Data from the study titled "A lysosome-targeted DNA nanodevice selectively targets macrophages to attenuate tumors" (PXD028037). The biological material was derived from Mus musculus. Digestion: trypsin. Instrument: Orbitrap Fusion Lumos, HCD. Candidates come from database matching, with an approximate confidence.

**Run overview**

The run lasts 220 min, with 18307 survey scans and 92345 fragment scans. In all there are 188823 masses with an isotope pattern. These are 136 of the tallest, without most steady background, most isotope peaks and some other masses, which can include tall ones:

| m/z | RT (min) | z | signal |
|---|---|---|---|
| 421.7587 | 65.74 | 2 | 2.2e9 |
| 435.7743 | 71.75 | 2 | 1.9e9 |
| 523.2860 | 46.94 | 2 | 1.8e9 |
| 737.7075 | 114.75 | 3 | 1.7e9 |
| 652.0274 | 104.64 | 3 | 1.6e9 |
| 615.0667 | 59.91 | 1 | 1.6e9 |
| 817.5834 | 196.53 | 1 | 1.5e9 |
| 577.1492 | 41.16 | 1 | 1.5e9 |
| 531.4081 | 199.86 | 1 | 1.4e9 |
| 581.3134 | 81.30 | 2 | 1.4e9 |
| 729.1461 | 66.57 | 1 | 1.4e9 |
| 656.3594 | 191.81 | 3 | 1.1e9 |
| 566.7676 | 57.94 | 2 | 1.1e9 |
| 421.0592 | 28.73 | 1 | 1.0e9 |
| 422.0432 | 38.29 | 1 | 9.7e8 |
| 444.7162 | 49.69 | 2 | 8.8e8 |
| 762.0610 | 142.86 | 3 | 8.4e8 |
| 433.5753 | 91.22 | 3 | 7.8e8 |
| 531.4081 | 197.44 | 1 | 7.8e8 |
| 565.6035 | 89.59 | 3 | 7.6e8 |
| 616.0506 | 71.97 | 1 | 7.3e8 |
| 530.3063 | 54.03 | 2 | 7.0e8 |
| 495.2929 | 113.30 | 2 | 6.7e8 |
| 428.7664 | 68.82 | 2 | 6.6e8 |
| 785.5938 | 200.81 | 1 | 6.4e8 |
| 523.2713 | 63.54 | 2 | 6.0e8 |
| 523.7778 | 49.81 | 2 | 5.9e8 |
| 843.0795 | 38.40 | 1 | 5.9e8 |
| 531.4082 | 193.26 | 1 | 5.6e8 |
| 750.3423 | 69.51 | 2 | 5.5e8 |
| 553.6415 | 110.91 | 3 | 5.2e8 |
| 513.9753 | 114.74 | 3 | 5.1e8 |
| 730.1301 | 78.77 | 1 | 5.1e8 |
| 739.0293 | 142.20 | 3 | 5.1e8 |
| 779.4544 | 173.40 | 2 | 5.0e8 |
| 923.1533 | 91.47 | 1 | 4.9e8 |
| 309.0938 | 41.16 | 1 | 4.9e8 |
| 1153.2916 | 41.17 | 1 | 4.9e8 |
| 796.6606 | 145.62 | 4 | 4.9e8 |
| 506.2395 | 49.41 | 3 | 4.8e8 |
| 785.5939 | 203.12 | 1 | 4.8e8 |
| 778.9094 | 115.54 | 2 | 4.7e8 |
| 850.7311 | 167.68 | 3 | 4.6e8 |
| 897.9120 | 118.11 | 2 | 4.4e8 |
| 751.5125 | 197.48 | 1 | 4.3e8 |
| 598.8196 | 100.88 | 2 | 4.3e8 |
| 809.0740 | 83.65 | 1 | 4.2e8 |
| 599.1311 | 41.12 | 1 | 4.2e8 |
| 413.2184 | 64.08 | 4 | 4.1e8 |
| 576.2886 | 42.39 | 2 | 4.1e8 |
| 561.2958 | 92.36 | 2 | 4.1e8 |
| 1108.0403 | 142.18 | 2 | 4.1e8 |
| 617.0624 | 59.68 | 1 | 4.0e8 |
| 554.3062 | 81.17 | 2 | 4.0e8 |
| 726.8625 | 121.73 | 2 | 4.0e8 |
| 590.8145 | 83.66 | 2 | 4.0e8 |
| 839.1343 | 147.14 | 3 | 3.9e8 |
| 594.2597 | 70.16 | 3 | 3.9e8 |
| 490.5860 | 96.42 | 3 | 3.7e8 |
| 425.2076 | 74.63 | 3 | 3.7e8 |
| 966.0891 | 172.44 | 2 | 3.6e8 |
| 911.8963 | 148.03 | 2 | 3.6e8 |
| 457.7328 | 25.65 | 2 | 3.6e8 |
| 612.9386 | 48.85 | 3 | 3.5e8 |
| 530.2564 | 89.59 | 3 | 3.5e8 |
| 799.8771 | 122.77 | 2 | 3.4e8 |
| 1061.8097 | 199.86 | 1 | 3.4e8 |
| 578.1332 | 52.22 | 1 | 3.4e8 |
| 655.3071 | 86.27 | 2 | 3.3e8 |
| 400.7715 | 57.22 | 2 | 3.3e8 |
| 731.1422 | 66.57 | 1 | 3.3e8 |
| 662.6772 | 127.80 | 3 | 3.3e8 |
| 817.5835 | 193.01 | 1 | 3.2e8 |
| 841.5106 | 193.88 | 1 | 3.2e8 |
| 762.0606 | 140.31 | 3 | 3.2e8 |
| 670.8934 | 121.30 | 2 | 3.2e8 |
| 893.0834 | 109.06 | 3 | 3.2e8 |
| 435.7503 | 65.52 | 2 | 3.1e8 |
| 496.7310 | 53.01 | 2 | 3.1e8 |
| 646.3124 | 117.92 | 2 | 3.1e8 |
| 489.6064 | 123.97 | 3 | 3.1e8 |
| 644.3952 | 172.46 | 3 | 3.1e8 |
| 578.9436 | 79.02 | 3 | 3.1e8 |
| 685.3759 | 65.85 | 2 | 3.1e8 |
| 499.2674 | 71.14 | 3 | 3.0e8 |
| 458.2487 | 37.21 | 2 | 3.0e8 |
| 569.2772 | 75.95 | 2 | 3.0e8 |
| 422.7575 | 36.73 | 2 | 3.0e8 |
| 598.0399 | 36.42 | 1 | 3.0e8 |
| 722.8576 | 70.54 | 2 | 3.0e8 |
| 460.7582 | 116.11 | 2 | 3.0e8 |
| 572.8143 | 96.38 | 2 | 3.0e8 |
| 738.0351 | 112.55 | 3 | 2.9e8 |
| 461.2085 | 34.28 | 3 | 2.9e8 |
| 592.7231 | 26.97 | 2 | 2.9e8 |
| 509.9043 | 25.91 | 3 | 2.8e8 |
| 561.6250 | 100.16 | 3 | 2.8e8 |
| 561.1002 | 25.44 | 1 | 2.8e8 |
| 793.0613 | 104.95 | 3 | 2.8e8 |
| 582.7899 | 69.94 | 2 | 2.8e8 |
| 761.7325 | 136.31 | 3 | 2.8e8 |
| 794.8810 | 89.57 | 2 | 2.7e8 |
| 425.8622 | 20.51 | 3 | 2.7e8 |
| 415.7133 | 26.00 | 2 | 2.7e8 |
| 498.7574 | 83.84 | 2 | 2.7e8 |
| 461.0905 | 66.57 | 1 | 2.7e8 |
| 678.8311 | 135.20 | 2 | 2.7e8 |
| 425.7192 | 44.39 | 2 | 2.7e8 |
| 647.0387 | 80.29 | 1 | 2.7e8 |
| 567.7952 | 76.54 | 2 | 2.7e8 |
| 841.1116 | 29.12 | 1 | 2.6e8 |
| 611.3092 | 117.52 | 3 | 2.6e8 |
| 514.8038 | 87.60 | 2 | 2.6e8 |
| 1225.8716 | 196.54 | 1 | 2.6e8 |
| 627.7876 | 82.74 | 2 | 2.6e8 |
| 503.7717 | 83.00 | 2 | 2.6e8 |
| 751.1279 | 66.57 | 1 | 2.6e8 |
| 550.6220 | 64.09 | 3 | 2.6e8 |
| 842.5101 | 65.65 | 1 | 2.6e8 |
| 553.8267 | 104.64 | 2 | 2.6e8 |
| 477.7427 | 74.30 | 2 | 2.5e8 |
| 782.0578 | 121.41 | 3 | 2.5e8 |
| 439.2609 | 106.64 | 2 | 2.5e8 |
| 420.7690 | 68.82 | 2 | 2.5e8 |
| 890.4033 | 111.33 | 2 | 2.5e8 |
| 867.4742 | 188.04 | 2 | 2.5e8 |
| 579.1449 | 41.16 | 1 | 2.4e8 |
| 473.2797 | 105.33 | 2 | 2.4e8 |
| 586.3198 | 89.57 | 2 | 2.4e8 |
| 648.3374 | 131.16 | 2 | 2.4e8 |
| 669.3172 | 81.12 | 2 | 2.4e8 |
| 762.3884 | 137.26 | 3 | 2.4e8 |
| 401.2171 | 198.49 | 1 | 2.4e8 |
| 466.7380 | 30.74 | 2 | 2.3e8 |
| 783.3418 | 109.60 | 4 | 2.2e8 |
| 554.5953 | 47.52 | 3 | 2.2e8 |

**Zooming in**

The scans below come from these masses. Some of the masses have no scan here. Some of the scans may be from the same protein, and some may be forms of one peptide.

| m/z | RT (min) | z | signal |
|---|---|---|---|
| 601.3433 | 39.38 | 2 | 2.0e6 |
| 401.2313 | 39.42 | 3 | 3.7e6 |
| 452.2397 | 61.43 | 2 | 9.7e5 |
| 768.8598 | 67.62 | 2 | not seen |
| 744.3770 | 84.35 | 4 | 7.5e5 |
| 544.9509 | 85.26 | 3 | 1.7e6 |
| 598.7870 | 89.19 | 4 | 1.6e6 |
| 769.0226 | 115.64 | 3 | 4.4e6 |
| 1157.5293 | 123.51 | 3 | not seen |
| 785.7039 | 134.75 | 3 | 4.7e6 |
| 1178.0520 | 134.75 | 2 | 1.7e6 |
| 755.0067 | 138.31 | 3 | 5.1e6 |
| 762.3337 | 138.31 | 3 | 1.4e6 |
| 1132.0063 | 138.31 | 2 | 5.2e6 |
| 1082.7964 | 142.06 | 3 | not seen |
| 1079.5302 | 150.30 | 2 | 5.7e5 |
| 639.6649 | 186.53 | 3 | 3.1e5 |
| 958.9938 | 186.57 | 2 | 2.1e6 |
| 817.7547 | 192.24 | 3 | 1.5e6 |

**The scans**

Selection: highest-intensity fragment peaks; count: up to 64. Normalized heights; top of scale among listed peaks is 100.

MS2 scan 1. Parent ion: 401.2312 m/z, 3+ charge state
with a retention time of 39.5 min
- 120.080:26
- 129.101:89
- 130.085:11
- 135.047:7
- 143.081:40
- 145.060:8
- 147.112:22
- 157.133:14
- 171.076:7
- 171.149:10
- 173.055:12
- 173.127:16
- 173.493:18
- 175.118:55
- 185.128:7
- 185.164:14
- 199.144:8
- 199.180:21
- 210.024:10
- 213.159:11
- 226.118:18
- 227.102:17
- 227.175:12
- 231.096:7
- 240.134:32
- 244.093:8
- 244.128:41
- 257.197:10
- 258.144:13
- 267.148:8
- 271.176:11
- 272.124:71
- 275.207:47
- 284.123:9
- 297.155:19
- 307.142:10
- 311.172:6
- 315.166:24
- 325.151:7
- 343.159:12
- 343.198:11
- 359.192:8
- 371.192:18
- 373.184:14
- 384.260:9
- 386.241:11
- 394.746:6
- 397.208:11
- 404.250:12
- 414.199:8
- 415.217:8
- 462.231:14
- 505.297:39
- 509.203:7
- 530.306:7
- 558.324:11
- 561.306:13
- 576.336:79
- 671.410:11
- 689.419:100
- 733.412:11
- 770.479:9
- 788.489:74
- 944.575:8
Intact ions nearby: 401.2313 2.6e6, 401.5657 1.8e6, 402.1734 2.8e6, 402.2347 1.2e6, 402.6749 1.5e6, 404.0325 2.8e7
Best hit: LNADVLKTAEK (0.90)
Source protein: GTPase-activating protein and VPS9 domain-containing protein 1 (Gapvd1, Q6PAR5)
Peak identities:
  129.10 y1-H2O
  130.09 y1-NH3
  147.11 y1
  258.14 y2-H2O
  271.18 a3
  394.75 y7++
  414.20 b4
  558.32 y5-H2O
  576.34 y5
  671.41 y6-H2O
  689.42 y6
  770.48 y7-H2O
  788.49 y7

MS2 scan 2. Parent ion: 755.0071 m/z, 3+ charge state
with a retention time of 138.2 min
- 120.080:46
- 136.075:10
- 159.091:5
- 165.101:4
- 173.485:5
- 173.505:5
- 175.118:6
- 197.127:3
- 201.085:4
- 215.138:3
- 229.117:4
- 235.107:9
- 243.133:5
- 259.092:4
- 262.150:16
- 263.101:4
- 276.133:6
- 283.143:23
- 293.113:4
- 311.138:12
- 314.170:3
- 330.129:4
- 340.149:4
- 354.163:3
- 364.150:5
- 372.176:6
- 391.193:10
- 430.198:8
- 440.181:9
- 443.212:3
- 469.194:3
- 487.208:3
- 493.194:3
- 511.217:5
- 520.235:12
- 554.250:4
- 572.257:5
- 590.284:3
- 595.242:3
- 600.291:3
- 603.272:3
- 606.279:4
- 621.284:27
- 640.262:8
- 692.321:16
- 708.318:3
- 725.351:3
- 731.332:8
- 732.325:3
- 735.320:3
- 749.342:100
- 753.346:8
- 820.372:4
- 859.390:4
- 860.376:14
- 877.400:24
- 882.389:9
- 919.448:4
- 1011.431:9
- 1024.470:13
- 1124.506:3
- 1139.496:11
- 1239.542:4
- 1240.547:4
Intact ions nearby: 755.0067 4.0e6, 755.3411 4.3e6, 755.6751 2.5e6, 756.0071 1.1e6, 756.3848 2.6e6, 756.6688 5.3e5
Best hit: FYEAELEELDFQGATEESR (0.99)
Source protein: Serpin B6 (Serpinb6, Q60854)
Peak identities:
  120.08 imm F
  136.08 imm Y
  175.12 y1
  201.09 internal-EA
  215.14 internal-EL-CO
  229.12 internal-LD
  235.11 internal-DF-CO
  243.13 internal-EL
  259.09 internal-EE
  262.15 y2
  263.10 internal-DF
  276.13 internal-FQ
  283.14 a2
  293.11 internal-YE
  311.14 b2
  314.17 internal-AEL
  330.13 internal-EAE
  354.16 internal-ELE-H2O
  364.15 internal-YEA
  372.18 internal-ELE
  391.19 y3
  430.20 y8-H2O++
  440.18 b3
  443.21 internal-EAEL
  493.19 internal-YEAE
  511.22 b4
  520.24 y4
  603.27 y5-H2O
  621.28 y5
  640.26 b5
  692.32 y6
  725.35 a6
  731.33 y7-H2O
  749.34 y7
  753.35 b6
  859.39 y8-H2O
  860.38 y8-NH3
  877.40 y8
  882.39 b7
  1011.43 b8
  1024.47 y9
  1124.51 b9
  1139.50 y10
  1239.54 b10
  1240.55 b10 iso1

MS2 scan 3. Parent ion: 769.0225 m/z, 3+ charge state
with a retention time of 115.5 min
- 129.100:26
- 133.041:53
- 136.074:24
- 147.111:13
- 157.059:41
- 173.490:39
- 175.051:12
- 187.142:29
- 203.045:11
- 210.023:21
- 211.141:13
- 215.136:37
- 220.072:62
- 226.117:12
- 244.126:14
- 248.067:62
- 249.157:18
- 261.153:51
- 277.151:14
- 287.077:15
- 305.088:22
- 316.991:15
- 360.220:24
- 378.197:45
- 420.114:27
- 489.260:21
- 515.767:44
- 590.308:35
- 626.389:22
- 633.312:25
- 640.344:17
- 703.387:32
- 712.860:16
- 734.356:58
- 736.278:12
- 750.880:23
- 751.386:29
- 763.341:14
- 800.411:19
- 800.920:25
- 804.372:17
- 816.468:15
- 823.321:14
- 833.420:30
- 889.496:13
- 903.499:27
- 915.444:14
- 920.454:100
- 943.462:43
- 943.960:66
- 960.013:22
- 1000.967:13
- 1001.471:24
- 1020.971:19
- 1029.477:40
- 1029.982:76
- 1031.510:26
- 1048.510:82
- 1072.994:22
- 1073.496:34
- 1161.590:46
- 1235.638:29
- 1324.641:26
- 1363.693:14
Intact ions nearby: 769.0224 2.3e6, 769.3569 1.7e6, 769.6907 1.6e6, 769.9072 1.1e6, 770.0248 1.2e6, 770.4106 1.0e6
Best hit: C[+57.0215]SGN[+0.9840]GGGDVHQGFQSLLTEVNK (0.99)
Source protein: Serpin B6 (Serpinb6, Q60854)
Peak identities:
  129.10 y1-H2O
  133.04 a1
  147.11 y1
  220.07 a2
  244.13 y2-NH3
  248.07 b2
  261.15 y2
  287.08 b3-H2O
  305.09 b3
  360.22 y3
  420.11 b4
  489.26 y4
  590.31 y5
  703.39 y6
  736.28 b15-H2O++
  750.88 y13++
  751.39 y13++ iso1
  763.34 precursor-NH3+++
  800.41 y14++
  800.92 y14++ iso1
  816.47 y7
  903.50 y8
  943.46 y18++
  943.96 y18++ iso1
  1000.97 y19++
  1001.47 y19++ iso1
  1020.97 y20-NH3++
  1029.48 y20++
  1029.98 y20++ iso1
  1072.99 y21++
  1073.50 y21++ iso1
  1161.59 y10-NH3
  1235.64 y11
  1363.69 y12

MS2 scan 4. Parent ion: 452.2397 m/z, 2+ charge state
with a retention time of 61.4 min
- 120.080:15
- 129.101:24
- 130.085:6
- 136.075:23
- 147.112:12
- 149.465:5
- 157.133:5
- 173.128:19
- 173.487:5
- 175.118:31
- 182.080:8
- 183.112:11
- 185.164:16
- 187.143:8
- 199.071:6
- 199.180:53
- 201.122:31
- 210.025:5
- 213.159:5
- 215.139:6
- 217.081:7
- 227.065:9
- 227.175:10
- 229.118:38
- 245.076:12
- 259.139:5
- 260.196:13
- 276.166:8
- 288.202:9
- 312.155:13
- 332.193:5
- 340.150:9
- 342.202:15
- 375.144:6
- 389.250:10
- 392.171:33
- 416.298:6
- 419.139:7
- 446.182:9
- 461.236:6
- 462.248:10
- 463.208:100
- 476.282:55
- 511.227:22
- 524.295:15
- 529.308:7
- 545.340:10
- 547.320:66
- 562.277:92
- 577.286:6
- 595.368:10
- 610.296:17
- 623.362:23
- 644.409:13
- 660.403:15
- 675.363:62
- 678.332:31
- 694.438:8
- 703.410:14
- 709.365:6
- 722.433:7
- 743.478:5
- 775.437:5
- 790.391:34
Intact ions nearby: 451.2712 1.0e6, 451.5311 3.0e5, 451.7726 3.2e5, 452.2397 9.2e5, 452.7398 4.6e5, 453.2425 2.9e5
Best hit: LDIVAGC[+57.0215]R (0.99)
Source protein: Biogenesis of lysosome-related organelles complex 1 subunit 3 (Bloc1s3, Q5U5M8)
Peak identities:
  175.12 y1
  201.12 a2
  229.12 b2
  342.20 b3
  375.14 y3-NH3
  392.17 y3
  446.18 y4-NH3
  463.21 y4
  562.28 y5
  675.36 y6
  790.39 y7

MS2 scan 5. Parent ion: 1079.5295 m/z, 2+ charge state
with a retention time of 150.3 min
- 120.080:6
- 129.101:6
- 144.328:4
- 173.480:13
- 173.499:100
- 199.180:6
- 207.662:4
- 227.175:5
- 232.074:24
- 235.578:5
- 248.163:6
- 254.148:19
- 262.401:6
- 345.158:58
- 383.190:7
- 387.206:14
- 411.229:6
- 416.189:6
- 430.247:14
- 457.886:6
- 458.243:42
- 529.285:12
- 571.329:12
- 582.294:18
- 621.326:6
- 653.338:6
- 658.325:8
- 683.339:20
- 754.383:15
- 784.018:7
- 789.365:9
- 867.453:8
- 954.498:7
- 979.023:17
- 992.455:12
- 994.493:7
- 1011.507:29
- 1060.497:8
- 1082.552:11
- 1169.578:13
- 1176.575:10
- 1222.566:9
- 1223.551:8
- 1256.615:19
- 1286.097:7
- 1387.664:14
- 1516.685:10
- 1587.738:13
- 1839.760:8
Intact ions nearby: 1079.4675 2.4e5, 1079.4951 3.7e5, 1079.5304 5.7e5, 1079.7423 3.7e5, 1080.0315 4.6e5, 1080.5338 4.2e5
Best hit: AC[+57.0215]LLIAEMSSAGSLATGNYTK (0.99)
Source protein: Uridine 5'-monophosphate synthase (Umps, P13439)
Peak identities:
  129.10 y1-H2O
  199.18 internal-LL-CO
  227.18 internal-LL
  232.07 b2
  248.16 y2
  345.16 b3
  387.21 internal-C[+57.0215]LL
  411.23 y3
  430.25 a4
  458.24 b4
  571.33 b5
  582.29 y5
  683.34 y6
  754.38 y7
  867.45 y8
  954.50 y9
  994.49 y10-NH3
  1011.51 y10
  1082.55 y11
  1169.58 y12
  1256.62 y13
  1387.66 y14
  1516.69 y15
  1587.74 y16

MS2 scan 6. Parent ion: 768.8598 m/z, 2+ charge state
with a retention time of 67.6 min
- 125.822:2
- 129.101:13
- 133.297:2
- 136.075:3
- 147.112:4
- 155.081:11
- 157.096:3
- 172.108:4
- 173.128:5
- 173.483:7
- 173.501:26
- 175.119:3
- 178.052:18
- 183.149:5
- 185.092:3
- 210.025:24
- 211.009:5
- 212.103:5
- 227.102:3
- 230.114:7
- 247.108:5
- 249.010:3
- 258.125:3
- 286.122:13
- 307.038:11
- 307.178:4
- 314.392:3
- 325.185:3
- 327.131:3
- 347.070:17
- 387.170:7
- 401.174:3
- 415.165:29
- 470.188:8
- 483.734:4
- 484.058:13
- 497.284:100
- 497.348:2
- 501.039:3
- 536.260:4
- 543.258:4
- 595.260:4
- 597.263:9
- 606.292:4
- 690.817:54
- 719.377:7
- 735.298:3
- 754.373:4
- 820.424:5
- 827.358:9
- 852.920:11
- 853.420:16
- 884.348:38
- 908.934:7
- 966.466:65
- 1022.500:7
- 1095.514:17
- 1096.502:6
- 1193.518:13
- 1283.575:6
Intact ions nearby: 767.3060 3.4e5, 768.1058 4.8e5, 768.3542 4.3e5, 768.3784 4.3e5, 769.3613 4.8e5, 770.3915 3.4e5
Best hit: GVPGMEPEQDPGPRA (0.90)
Source protein: Biogenesis of lysosome-related organelles complex 1 subunit 3 (Bloc1s3, Q5U5M8)
Peak identities:
  129.10 a2
  157.10 b2
  286.12 internal-PGM
  415.17 internal-PGME
  470.19 internal-PEQD
  483.73 y9++
  497.28 y5
  690.82 y13++
  966.47 y9
  1095.51 y10
  1283.58 y12

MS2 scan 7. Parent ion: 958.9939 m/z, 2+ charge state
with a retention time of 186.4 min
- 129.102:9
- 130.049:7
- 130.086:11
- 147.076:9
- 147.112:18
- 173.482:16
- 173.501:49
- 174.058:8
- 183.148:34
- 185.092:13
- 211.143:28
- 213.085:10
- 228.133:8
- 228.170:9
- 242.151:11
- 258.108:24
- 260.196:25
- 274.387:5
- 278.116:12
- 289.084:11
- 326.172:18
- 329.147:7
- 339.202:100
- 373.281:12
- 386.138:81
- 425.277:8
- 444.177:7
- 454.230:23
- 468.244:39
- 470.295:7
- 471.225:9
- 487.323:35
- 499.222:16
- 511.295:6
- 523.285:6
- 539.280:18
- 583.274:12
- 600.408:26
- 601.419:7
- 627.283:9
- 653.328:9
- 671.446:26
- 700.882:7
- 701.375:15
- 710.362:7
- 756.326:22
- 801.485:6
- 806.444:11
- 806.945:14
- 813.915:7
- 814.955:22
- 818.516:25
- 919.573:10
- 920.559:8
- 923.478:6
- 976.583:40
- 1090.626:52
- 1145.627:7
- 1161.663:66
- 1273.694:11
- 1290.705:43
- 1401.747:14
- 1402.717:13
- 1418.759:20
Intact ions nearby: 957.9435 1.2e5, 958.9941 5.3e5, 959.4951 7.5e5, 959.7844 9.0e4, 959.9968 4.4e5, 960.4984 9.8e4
Best hit: [+42.0106]-MDPLQEANGTFALNLLK (0.99)
Source protein: Serpin B6 (Serpinb6, Q60854)
Peak identities:
  129.10 y1-H2O
  130.09 y1-NH3
  147.11 y1
  174.06 b1
  183.15 internal-PL-CO
  185.09 internal-DP-CO
  211.14 internal-PL
  213.09 internal-DP
  228.13 internal-LN
  242.15 internal-LQ
  258.11 internal-QE
  260.20 y2
  289.08 b2
  326.17 internal-DPL
  329.15 internal-QEA
  339.20 internal-PLQ
  373.28 y3
  386.14 b3
  454.23 internal-DPLQ
  468.24 internal-PLQE
  470.30 y4-NH3
  471.23 a4
  487.32 y4
  499.22 b4
  539.28 internal-PLQEA
  600.41 y5
  627.28 b5
  653.33 internal-PLQEAN
  671.45 y6
  700.88 y13-H2O++
  701.38 y13-NH3++
  756.33 b6
  801.49 y7-NH3
  806.44 y15-NH3++
  806.95 y15-NH3++ iso1
  814.96 y15++
  818.52 y7
  976.58 y9
  1090.63 y10
  1161.66 y11
  1290.71 y12
  1401.75 y13-NH3
  1418.76 y13

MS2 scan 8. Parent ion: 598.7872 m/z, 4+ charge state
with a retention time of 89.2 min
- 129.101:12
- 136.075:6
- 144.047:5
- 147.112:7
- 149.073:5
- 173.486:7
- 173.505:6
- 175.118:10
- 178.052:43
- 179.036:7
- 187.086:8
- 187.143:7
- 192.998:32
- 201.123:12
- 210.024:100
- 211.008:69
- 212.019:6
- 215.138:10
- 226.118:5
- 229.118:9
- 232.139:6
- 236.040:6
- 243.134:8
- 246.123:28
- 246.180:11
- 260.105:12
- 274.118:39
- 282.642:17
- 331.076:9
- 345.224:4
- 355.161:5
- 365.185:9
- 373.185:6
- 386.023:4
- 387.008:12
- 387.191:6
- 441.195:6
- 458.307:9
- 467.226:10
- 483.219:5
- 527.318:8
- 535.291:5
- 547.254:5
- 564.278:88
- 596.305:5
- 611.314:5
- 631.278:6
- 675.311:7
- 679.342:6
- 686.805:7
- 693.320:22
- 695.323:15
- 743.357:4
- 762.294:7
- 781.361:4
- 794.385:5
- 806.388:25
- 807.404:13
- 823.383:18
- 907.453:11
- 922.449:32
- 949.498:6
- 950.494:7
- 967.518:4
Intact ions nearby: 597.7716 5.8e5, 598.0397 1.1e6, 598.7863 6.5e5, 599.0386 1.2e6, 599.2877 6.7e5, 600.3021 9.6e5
Best hit: MQQENMKPQEQLTLEPYER (0.90)
Source protein: rRNA 2'-O-methyltransferase fibrillarin (Fbl, P35550)
Peak identities:
  136.08 imm Y
  175.12 y1
  260.11 b2
  282.64 y4++
  355.16 internal-PQE
  467.23 y3
  483.22 internal-PQEQ
  547.25 y4-NH3
  564.28 y4
  596.31 internal-PQEQL
  675.31 y5-H2O
  686.81 b11++
  693.32 y5
  743.36 b12++
  762.29 b6
  807.40 y13-NH3++
  907.45 y7

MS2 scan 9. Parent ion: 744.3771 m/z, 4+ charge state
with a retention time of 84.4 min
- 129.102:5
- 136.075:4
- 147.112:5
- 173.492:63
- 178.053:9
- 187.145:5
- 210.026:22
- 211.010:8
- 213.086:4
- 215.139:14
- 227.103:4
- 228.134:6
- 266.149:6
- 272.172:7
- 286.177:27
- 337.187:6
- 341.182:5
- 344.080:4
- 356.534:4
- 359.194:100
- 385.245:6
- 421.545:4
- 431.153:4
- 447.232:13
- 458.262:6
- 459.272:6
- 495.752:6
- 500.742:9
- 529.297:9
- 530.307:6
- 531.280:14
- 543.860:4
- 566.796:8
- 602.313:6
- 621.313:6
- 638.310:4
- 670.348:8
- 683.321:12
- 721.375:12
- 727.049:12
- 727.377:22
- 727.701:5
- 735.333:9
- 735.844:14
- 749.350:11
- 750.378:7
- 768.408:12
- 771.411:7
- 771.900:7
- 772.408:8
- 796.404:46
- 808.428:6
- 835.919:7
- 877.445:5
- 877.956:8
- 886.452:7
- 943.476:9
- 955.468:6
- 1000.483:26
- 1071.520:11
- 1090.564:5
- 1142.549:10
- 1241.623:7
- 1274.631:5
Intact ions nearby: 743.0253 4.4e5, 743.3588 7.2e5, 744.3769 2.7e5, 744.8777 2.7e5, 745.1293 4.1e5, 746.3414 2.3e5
Best hit: RPGNEELPPAAATGATSLVAAPHSSSSSPSK (0.99)
Source protein: GTPase-activating protein and VPS9 domain-containing protein 1 (Gapvd1, Q6PAR5)
Peak identities:
  129.10 y1-H2O
  147.11 y1
  337.19 internal-PPAA
  447.23 b8++
  495.75 b9++
  500.74 y10++
  531.28 b10++
  566.80 b11++
  602.31 b12++
  621.31 y13++
  683.32 b6
  721.38 y15++
  727.05 y24+++
  749.35 y8-NH3
  768.41 a7
  771.90 y16++
  772.41 y16++ iso1
  796.40 b7
  835.92 y18++
  877.45 y19-H2O++
  877.96 y19-NH3++
  886.45 y19++
  943.48 b30+++
  1000.48 y10
  1071.52 y11
  1142.55 y12
  1241.62 y13

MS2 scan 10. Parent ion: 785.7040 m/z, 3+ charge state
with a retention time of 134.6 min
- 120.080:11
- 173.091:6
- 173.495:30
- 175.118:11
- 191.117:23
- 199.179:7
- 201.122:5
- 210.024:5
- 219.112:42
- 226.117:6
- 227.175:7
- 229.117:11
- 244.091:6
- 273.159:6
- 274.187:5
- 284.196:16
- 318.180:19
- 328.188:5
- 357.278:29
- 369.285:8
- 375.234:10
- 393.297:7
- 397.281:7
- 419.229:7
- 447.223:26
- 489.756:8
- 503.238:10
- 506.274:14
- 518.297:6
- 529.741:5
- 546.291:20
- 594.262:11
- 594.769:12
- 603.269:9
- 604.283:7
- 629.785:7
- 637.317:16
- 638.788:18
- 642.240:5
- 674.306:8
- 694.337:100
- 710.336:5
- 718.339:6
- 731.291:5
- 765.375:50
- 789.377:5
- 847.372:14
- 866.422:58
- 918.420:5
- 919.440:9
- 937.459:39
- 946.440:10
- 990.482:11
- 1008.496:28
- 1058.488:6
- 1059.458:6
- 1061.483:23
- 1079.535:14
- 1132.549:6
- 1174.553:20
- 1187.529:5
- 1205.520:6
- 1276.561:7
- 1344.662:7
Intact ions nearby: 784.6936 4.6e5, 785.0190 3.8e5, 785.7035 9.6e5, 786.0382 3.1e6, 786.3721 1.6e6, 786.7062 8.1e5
Best hit: AFVEVNEEGTEAAAATAGMMTVR (0.99)
Source protein: Serpin B6 (Serpinb6, Q60854)
Peak identities:
  120.08 imm F
  173.09 internal-AT
  175.12 y1
  191.12 a2
  201.12 internal-TV
  219.11 b2
  229.12 internal-VE
  244.09 internal-NE
  274.19 y2
  318.18 b3
  328.19 internal-VEV
  375.23 y3
  419.23 a4
  447.22 b4
  506.27 y4
  518.30 a5
  546.29 b5
  637.32 y5
  694.34 y6
  710.34 y15-H2O++
  765.38 y7
  789.38 b7
  866.42 y8
  918.42 b8
  919.44 y9-H2O
  937.46 y9
  990.48 y10-H2O
  1008.50 y10
  1058.49 b10-H2O
  1059.46 b10-NH3
  1079.54 y11
  1132.55 y12-H2O
  1187.53 b11-H2O
  1205.52 b11
  1276.56 b12

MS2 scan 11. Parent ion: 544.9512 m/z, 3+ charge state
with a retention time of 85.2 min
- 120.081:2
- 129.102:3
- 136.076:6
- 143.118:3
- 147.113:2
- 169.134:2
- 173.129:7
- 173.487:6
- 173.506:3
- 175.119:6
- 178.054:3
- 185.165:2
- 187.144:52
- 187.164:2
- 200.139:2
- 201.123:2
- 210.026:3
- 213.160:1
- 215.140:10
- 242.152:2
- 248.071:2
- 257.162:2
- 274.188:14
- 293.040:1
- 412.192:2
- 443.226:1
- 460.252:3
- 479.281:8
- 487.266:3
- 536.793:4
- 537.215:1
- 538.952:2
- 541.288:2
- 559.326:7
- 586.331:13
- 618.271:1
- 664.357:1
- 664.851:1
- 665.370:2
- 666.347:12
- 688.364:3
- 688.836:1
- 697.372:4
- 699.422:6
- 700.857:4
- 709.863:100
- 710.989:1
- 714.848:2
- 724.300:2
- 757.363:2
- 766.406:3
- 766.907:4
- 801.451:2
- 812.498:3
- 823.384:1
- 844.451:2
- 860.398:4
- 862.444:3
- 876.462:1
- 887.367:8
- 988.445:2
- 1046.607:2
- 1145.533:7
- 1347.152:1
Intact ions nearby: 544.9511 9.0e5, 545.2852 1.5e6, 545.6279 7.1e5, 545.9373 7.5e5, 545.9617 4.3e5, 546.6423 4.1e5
Best hit: TLSC[+57.0215]VDRLEVGEVR (0.99)
Source protein: GTPase-activating protein and VPS9 domain-containing protein 1 (Gapvd1, Q6PAR5)
Peak identities:
  173.13 internal-LS-CO
  175.12 y1
  187.14 a2
  201.12 internal-LS
  215.14 b2
  248.07 internal-SC[+57.0215]
  257.16 y2-NH3
  274.19 y2
  443.23 y4-NH3
  460.25 y4
  479.28 y8++
  536.79 y9++
  538.95 precursor-H2O+++
  559.33 y5
  586.33 y10++
  666.35 y11++
  688.36 y6
  700.86 y12-H2O++
  709.86 y12++
  766.41 y13++
  766.91 y13++ iso1
  801.45 y7

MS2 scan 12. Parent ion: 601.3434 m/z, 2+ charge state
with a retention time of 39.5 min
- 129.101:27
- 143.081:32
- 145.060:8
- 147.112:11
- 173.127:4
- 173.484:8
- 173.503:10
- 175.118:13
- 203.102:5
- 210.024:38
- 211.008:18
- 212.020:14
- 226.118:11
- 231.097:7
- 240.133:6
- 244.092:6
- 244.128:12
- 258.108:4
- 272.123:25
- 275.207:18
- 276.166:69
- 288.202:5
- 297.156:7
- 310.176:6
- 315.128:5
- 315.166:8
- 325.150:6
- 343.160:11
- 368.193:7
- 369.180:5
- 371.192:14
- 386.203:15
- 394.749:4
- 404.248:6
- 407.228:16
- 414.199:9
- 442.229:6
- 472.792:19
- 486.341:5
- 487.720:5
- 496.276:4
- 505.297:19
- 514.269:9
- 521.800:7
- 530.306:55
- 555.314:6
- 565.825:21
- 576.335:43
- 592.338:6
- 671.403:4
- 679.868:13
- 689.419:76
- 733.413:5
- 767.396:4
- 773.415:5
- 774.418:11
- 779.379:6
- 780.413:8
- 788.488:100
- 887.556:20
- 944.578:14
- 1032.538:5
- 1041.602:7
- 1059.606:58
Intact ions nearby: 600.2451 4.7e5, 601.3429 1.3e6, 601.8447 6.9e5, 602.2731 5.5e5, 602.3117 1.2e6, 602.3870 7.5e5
The same neutral mass as scan 1, in a different charge state and at about the same time. The peaks in common include scan 1's b4, y1, y5, y6, y7 and y7++.
Best hit: LNADVLKTAEK (0.90)
Source protein: GTPase-activating protein and VPS9 domain-containing protein 1 (Gapvd1, Q6PAR5)
Peak identities:
  129.10 y1-H2O
  147.11 y1
  386.20 a4
  394.75 y7++
  414.20 b4
  576.34 y5
  592.34 precursor-H2O++
  671.40 y6-H2O
  689.42 y6
  788.49 y7

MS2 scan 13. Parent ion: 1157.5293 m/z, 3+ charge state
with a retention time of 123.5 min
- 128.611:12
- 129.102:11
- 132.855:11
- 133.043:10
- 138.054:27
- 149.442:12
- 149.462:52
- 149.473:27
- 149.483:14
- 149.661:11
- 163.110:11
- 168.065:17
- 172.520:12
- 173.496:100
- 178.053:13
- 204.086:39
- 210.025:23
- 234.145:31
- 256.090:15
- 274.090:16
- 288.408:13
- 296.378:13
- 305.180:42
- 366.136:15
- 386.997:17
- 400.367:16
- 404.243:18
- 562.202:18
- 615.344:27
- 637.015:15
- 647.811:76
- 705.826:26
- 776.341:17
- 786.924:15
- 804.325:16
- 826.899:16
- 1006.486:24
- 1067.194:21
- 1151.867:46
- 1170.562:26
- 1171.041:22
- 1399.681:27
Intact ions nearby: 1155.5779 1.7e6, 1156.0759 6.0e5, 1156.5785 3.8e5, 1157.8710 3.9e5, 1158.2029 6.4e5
Best hit: unknown

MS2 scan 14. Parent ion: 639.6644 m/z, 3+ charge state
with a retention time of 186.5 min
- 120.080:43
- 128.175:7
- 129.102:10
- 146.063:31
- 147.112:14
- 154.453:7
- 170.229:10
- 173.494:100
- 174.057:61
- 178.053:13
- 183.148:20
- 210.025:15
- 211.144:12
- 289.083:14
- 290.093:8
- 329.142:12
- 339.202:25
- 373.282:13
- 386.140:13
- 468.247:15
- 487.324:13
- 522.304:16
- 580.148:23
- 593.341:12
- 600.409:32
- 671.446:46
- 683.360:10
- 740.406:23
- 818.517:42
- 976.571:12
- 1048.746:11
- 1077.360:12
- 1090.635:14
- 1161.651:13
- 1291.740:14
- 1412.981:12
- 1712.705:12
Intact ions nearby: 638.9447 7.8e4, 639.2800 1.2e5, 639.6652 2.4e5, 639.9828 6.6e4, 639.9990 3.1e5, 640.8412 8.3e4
The same neutral mass as scan 7, at another charge and at about the same time. Recurring here: that scan's y3, y4, y5, y6, y7, y9, y10 and y11.
Best hit: [+42.0106]-MDPLQEANGTFALNLLK (0.99)
Source protein: Serpin B6 (Serpinb6, Q60854)
Peak identities:
  120.08 imm F
  129.10 y1-H2O
  146.06 a1
  147.11 y1
  174.06 b1
  183.15 internal-PL-CO
  211.14 internal-PL
  289.08 b2
  339.20 internal-PLQ
  373.28 y3
  386.14 b3
  468.25 internal-PLQE
  487.32 y4
  600.41 y5
  671.45 y6
  818.52 y7
  976.57 y9
  1090.64 y10
  1161.65 y11

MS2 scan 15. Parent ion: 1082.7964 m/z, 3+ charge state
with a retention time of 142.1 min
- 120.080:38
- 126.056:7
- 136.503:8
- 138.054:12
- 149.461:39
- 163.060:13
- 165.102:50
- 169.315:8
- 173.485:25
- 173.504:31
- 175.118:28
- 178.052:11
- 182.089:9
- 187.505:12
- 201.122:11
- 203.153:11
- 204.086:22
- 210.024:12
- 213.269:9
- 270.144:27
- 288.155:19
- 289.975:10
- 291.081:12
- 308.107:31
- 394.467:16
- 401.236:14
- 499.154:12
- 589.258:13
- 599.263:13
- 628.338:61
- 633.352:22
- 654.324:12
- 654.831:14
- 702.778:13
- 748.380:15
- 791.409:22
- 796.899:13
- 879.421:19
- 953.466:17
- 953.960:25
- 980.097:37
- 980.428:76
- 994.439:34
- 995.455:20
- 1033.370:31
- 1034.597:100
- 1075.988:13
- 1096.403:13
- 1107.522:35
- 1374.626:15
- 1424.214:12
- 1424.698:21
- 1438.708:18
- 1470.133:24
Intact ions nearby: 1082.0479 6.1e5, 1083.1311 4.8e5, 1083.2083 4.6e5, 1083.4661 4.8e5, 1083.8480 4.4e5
Best hit: FC[+57.0215]PGSQC[+57.0215]C[+57.0215]VEDGPESIDSIIDMDAVC[+57.0215]KR as its M+1 isotope (0.90)
Source protein: Pyroglutamyl-peptidase 1 (Pgpep1, Q9ESW8)
Peak identities:
  120.08 imm F
  175.12 y1
  308.11 b2
  633.35 y5
  654.32 y11++
  654.83 y11++ iso1
  748.38 y6
  879.42 y7
  953.47 y17++
  953.96 y17++ iso1
  980.10 y26+++
  980.43 y26+++ iso1
  994.44 y8
  1096.40 b9
  1107.52 y9

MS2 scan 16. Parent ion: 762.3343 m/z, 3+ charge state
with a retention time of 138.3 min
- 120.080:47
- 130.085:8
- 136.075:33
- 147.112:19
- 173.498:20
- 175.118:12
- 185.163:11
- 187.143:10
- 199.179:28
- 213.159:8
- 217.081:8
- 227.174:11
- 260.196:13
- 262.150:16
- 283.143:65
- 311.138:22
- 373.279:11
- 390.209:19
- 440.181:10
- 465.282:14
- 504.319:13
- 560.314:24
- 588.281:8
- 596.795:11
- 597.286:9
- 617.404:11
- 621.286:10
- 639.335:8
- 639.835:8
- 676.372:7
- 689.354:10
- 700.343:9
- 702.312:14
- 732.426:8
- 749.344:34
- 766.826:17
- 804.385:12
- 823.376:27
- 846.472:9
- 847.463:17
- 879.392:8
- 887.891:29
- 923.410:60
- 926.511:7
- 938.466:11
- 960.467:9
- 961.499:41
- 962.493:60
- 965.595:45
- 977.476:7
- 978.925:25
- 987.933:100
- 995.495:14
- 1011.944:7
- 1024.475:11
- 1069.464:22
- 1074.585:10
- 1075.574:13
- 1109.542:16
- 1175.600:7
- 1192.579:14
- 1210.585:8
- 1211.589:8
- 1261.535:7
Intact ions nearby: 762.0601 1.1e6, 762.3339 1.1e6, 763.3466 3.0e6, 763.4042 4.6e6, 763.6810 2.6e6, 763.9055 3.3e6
Against scan 2, this peptide measures about 21.98 Da heavier. Recurring here: scan 2's b2, b3, y1, y2, y5, y7 and y9. Shifted by that mass: scan 2's b10 to 1261.54.
Best hit: FYEAELEELDFQGATEESR and a sodium ion in place of a proton (+21.982 Da), position not fixed by the fragments (0.90)
Source protein: Serpin B6 (Serpinb6, Q60854)
Peak identities:
  120.08 imm F
  136.08 imm Y
  175.12 y1
  217.08 internal-ES
  262.15 y2
  283.14 a2
  311.14 b2
  440.18 b3
  621.29 y5
  702.31 y12++
  749.34 y7
  766.83 y13++
  823.38 y14++
  879.39 y15-NH3++
  887.89 y15++
  923.41 y16++
  978.93 y17-H2O++
  987.93 y17++
  1024.48 y9
  1069.46 y18++
  1261.54 b10

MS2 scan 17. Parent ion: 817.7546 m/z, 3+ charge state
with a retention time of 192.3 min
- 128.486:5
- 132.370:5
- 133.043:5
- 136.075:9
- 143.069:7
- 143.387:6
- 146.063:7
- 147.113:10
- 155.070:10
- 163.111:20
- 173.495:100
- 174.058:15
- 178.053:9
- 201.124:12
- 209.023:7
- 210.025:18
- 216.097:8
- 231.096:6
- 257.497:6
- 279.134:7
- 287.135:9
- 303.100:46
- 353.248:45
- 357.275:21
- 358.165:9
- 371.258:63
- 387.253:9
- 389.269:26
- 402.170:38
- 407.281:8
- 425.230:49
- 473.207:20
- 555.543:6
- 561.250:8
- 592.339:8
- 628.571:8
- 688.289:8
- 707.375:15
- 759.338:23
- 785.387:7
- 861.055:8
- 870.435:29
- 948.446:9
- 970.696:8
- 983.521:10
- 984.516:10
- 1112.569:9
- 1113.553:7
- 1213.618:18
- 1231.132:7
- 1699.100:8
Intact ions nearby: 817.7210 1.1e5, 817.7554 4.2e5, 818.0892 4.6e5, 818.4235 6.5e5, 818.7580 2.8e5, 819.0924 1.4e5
Best hit: [+42.0106]-MEVASQALGPLVTELYDVQAFK (0.99)
Source protein: Uridine 5'-monophosphate synthase (Umps, P13439)
Peak identities:
  136.08 imm Y
  146.06 a1
  147.11 y1
  174.06 b1
  287.14 internal-ASQ
  303.10 b2
  402.17 b3
  473.21 b4
  592.34 y5
  688.29 b6
  707.38 y6
  759.34 b7
  870.44 y7
  983.52 y8
  984.52 y8 iso1
  1112.57 y9
  1213.62 y10

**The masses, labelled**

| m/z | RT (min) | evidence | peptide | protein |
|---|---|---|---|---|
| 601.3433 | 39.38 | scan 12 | LNADVLKTAEK | Gapvd1 |
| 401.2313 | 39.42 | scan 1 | LNADVLKTAEK | Gapvd1 |
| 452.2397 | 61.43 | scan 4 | LDIVAGC[+57.0215]R | Bloc1s3 |
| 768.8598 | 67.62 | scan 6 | GVPGMEPEQDPGPRA | Bloc1s3 |
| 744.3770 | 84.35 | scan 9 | RPGNEELPPAAATGATSLVAAPHSSSSSPSK | Gapvd1 |
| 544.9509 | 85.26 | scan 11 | TLSC[+57.0215]VDRLEVGEVR | Gapvd1 |
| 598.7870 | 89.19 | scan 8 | MQQENMKPQEQLTLEPYER | Fbl |
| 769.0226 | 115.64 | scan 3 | C[+57.0215]SGN[+0.9840]GGGDVHQGFQSLLTEVNK | Serpinb6 |
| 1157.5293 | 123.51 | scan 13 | unknown | - |
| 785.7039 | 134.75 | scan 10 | AFVEVNEEGTEAAAATAGMMTVR | Serpinb6 |
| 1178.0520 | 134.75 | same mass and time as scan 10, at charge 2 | AFVEVNEEGTEAAAATAGMMTVR | Serpinb6 |
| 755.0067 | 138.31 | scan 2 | FYEAELEELDFQGATEESR | Serpinb6 |
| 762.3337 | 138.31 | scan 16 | FYEAELEELDFQGATEESR plus a sodium ion in place of a proton (+21.982 Da), site not determined | Serpinb6 |
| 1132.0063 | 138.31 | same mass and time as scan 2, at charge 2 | FYEAELEELDFQGATEESR | Serpinb6 |
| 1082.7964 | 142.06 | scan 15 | FC[+57.0215]PGSQC[+57.0215]C[+57.0215]VEDGPESIDSIIDMDAVC[+57.0215]KR as its M+1 isotope | Pgpep1 |
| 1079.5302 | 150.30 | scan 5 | AC[+57.0215]LLIAEMSSAGSLATGNYTK | Umps |
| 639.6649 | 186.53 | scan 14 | [+42.0106]-MDPLQEANGTFALNLLK | Serpinb6 |
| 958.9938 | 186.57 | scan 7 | [+42.0106]-MDPLQEANGTFALNLLK | Serpinb6 |
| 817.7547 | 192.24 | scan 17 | [+42.0106]-MEVASQALGPLVTELYDVQAFK | Umps |

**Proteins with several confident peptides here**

- Scans 1, 9, 11 and 12: 3 peptides of GTPase-activating protein and VPS9 domain-containing protein 1 (Gapvd1, Q6PAR5). These scans cover residues 30-40, 290-303 and 921-951 of its 1458 residues.
- Scans 2, 3, 7, 10, 14 and 16: 4 peptides of Serpin B6 (Serpinb6, Q60854). These scans cover residues 1-17, 62-83, 115-133 and 321-343 of its 378 residues.
- Scans 4 and 6: 2 peptides of Biogenesis of lysosome-related organelles complex 1 subunit 3 (Bloc1s3, Q5U5M8). These scans cover residues 167-174 and 181-195 of its 195 residues.
- Scans 5 and 17: 2 peptides of Uridine 5'-monophosphate synthase (Umps, P13439). These scans cover residues 1-22 and 364-384 of its 481 residues.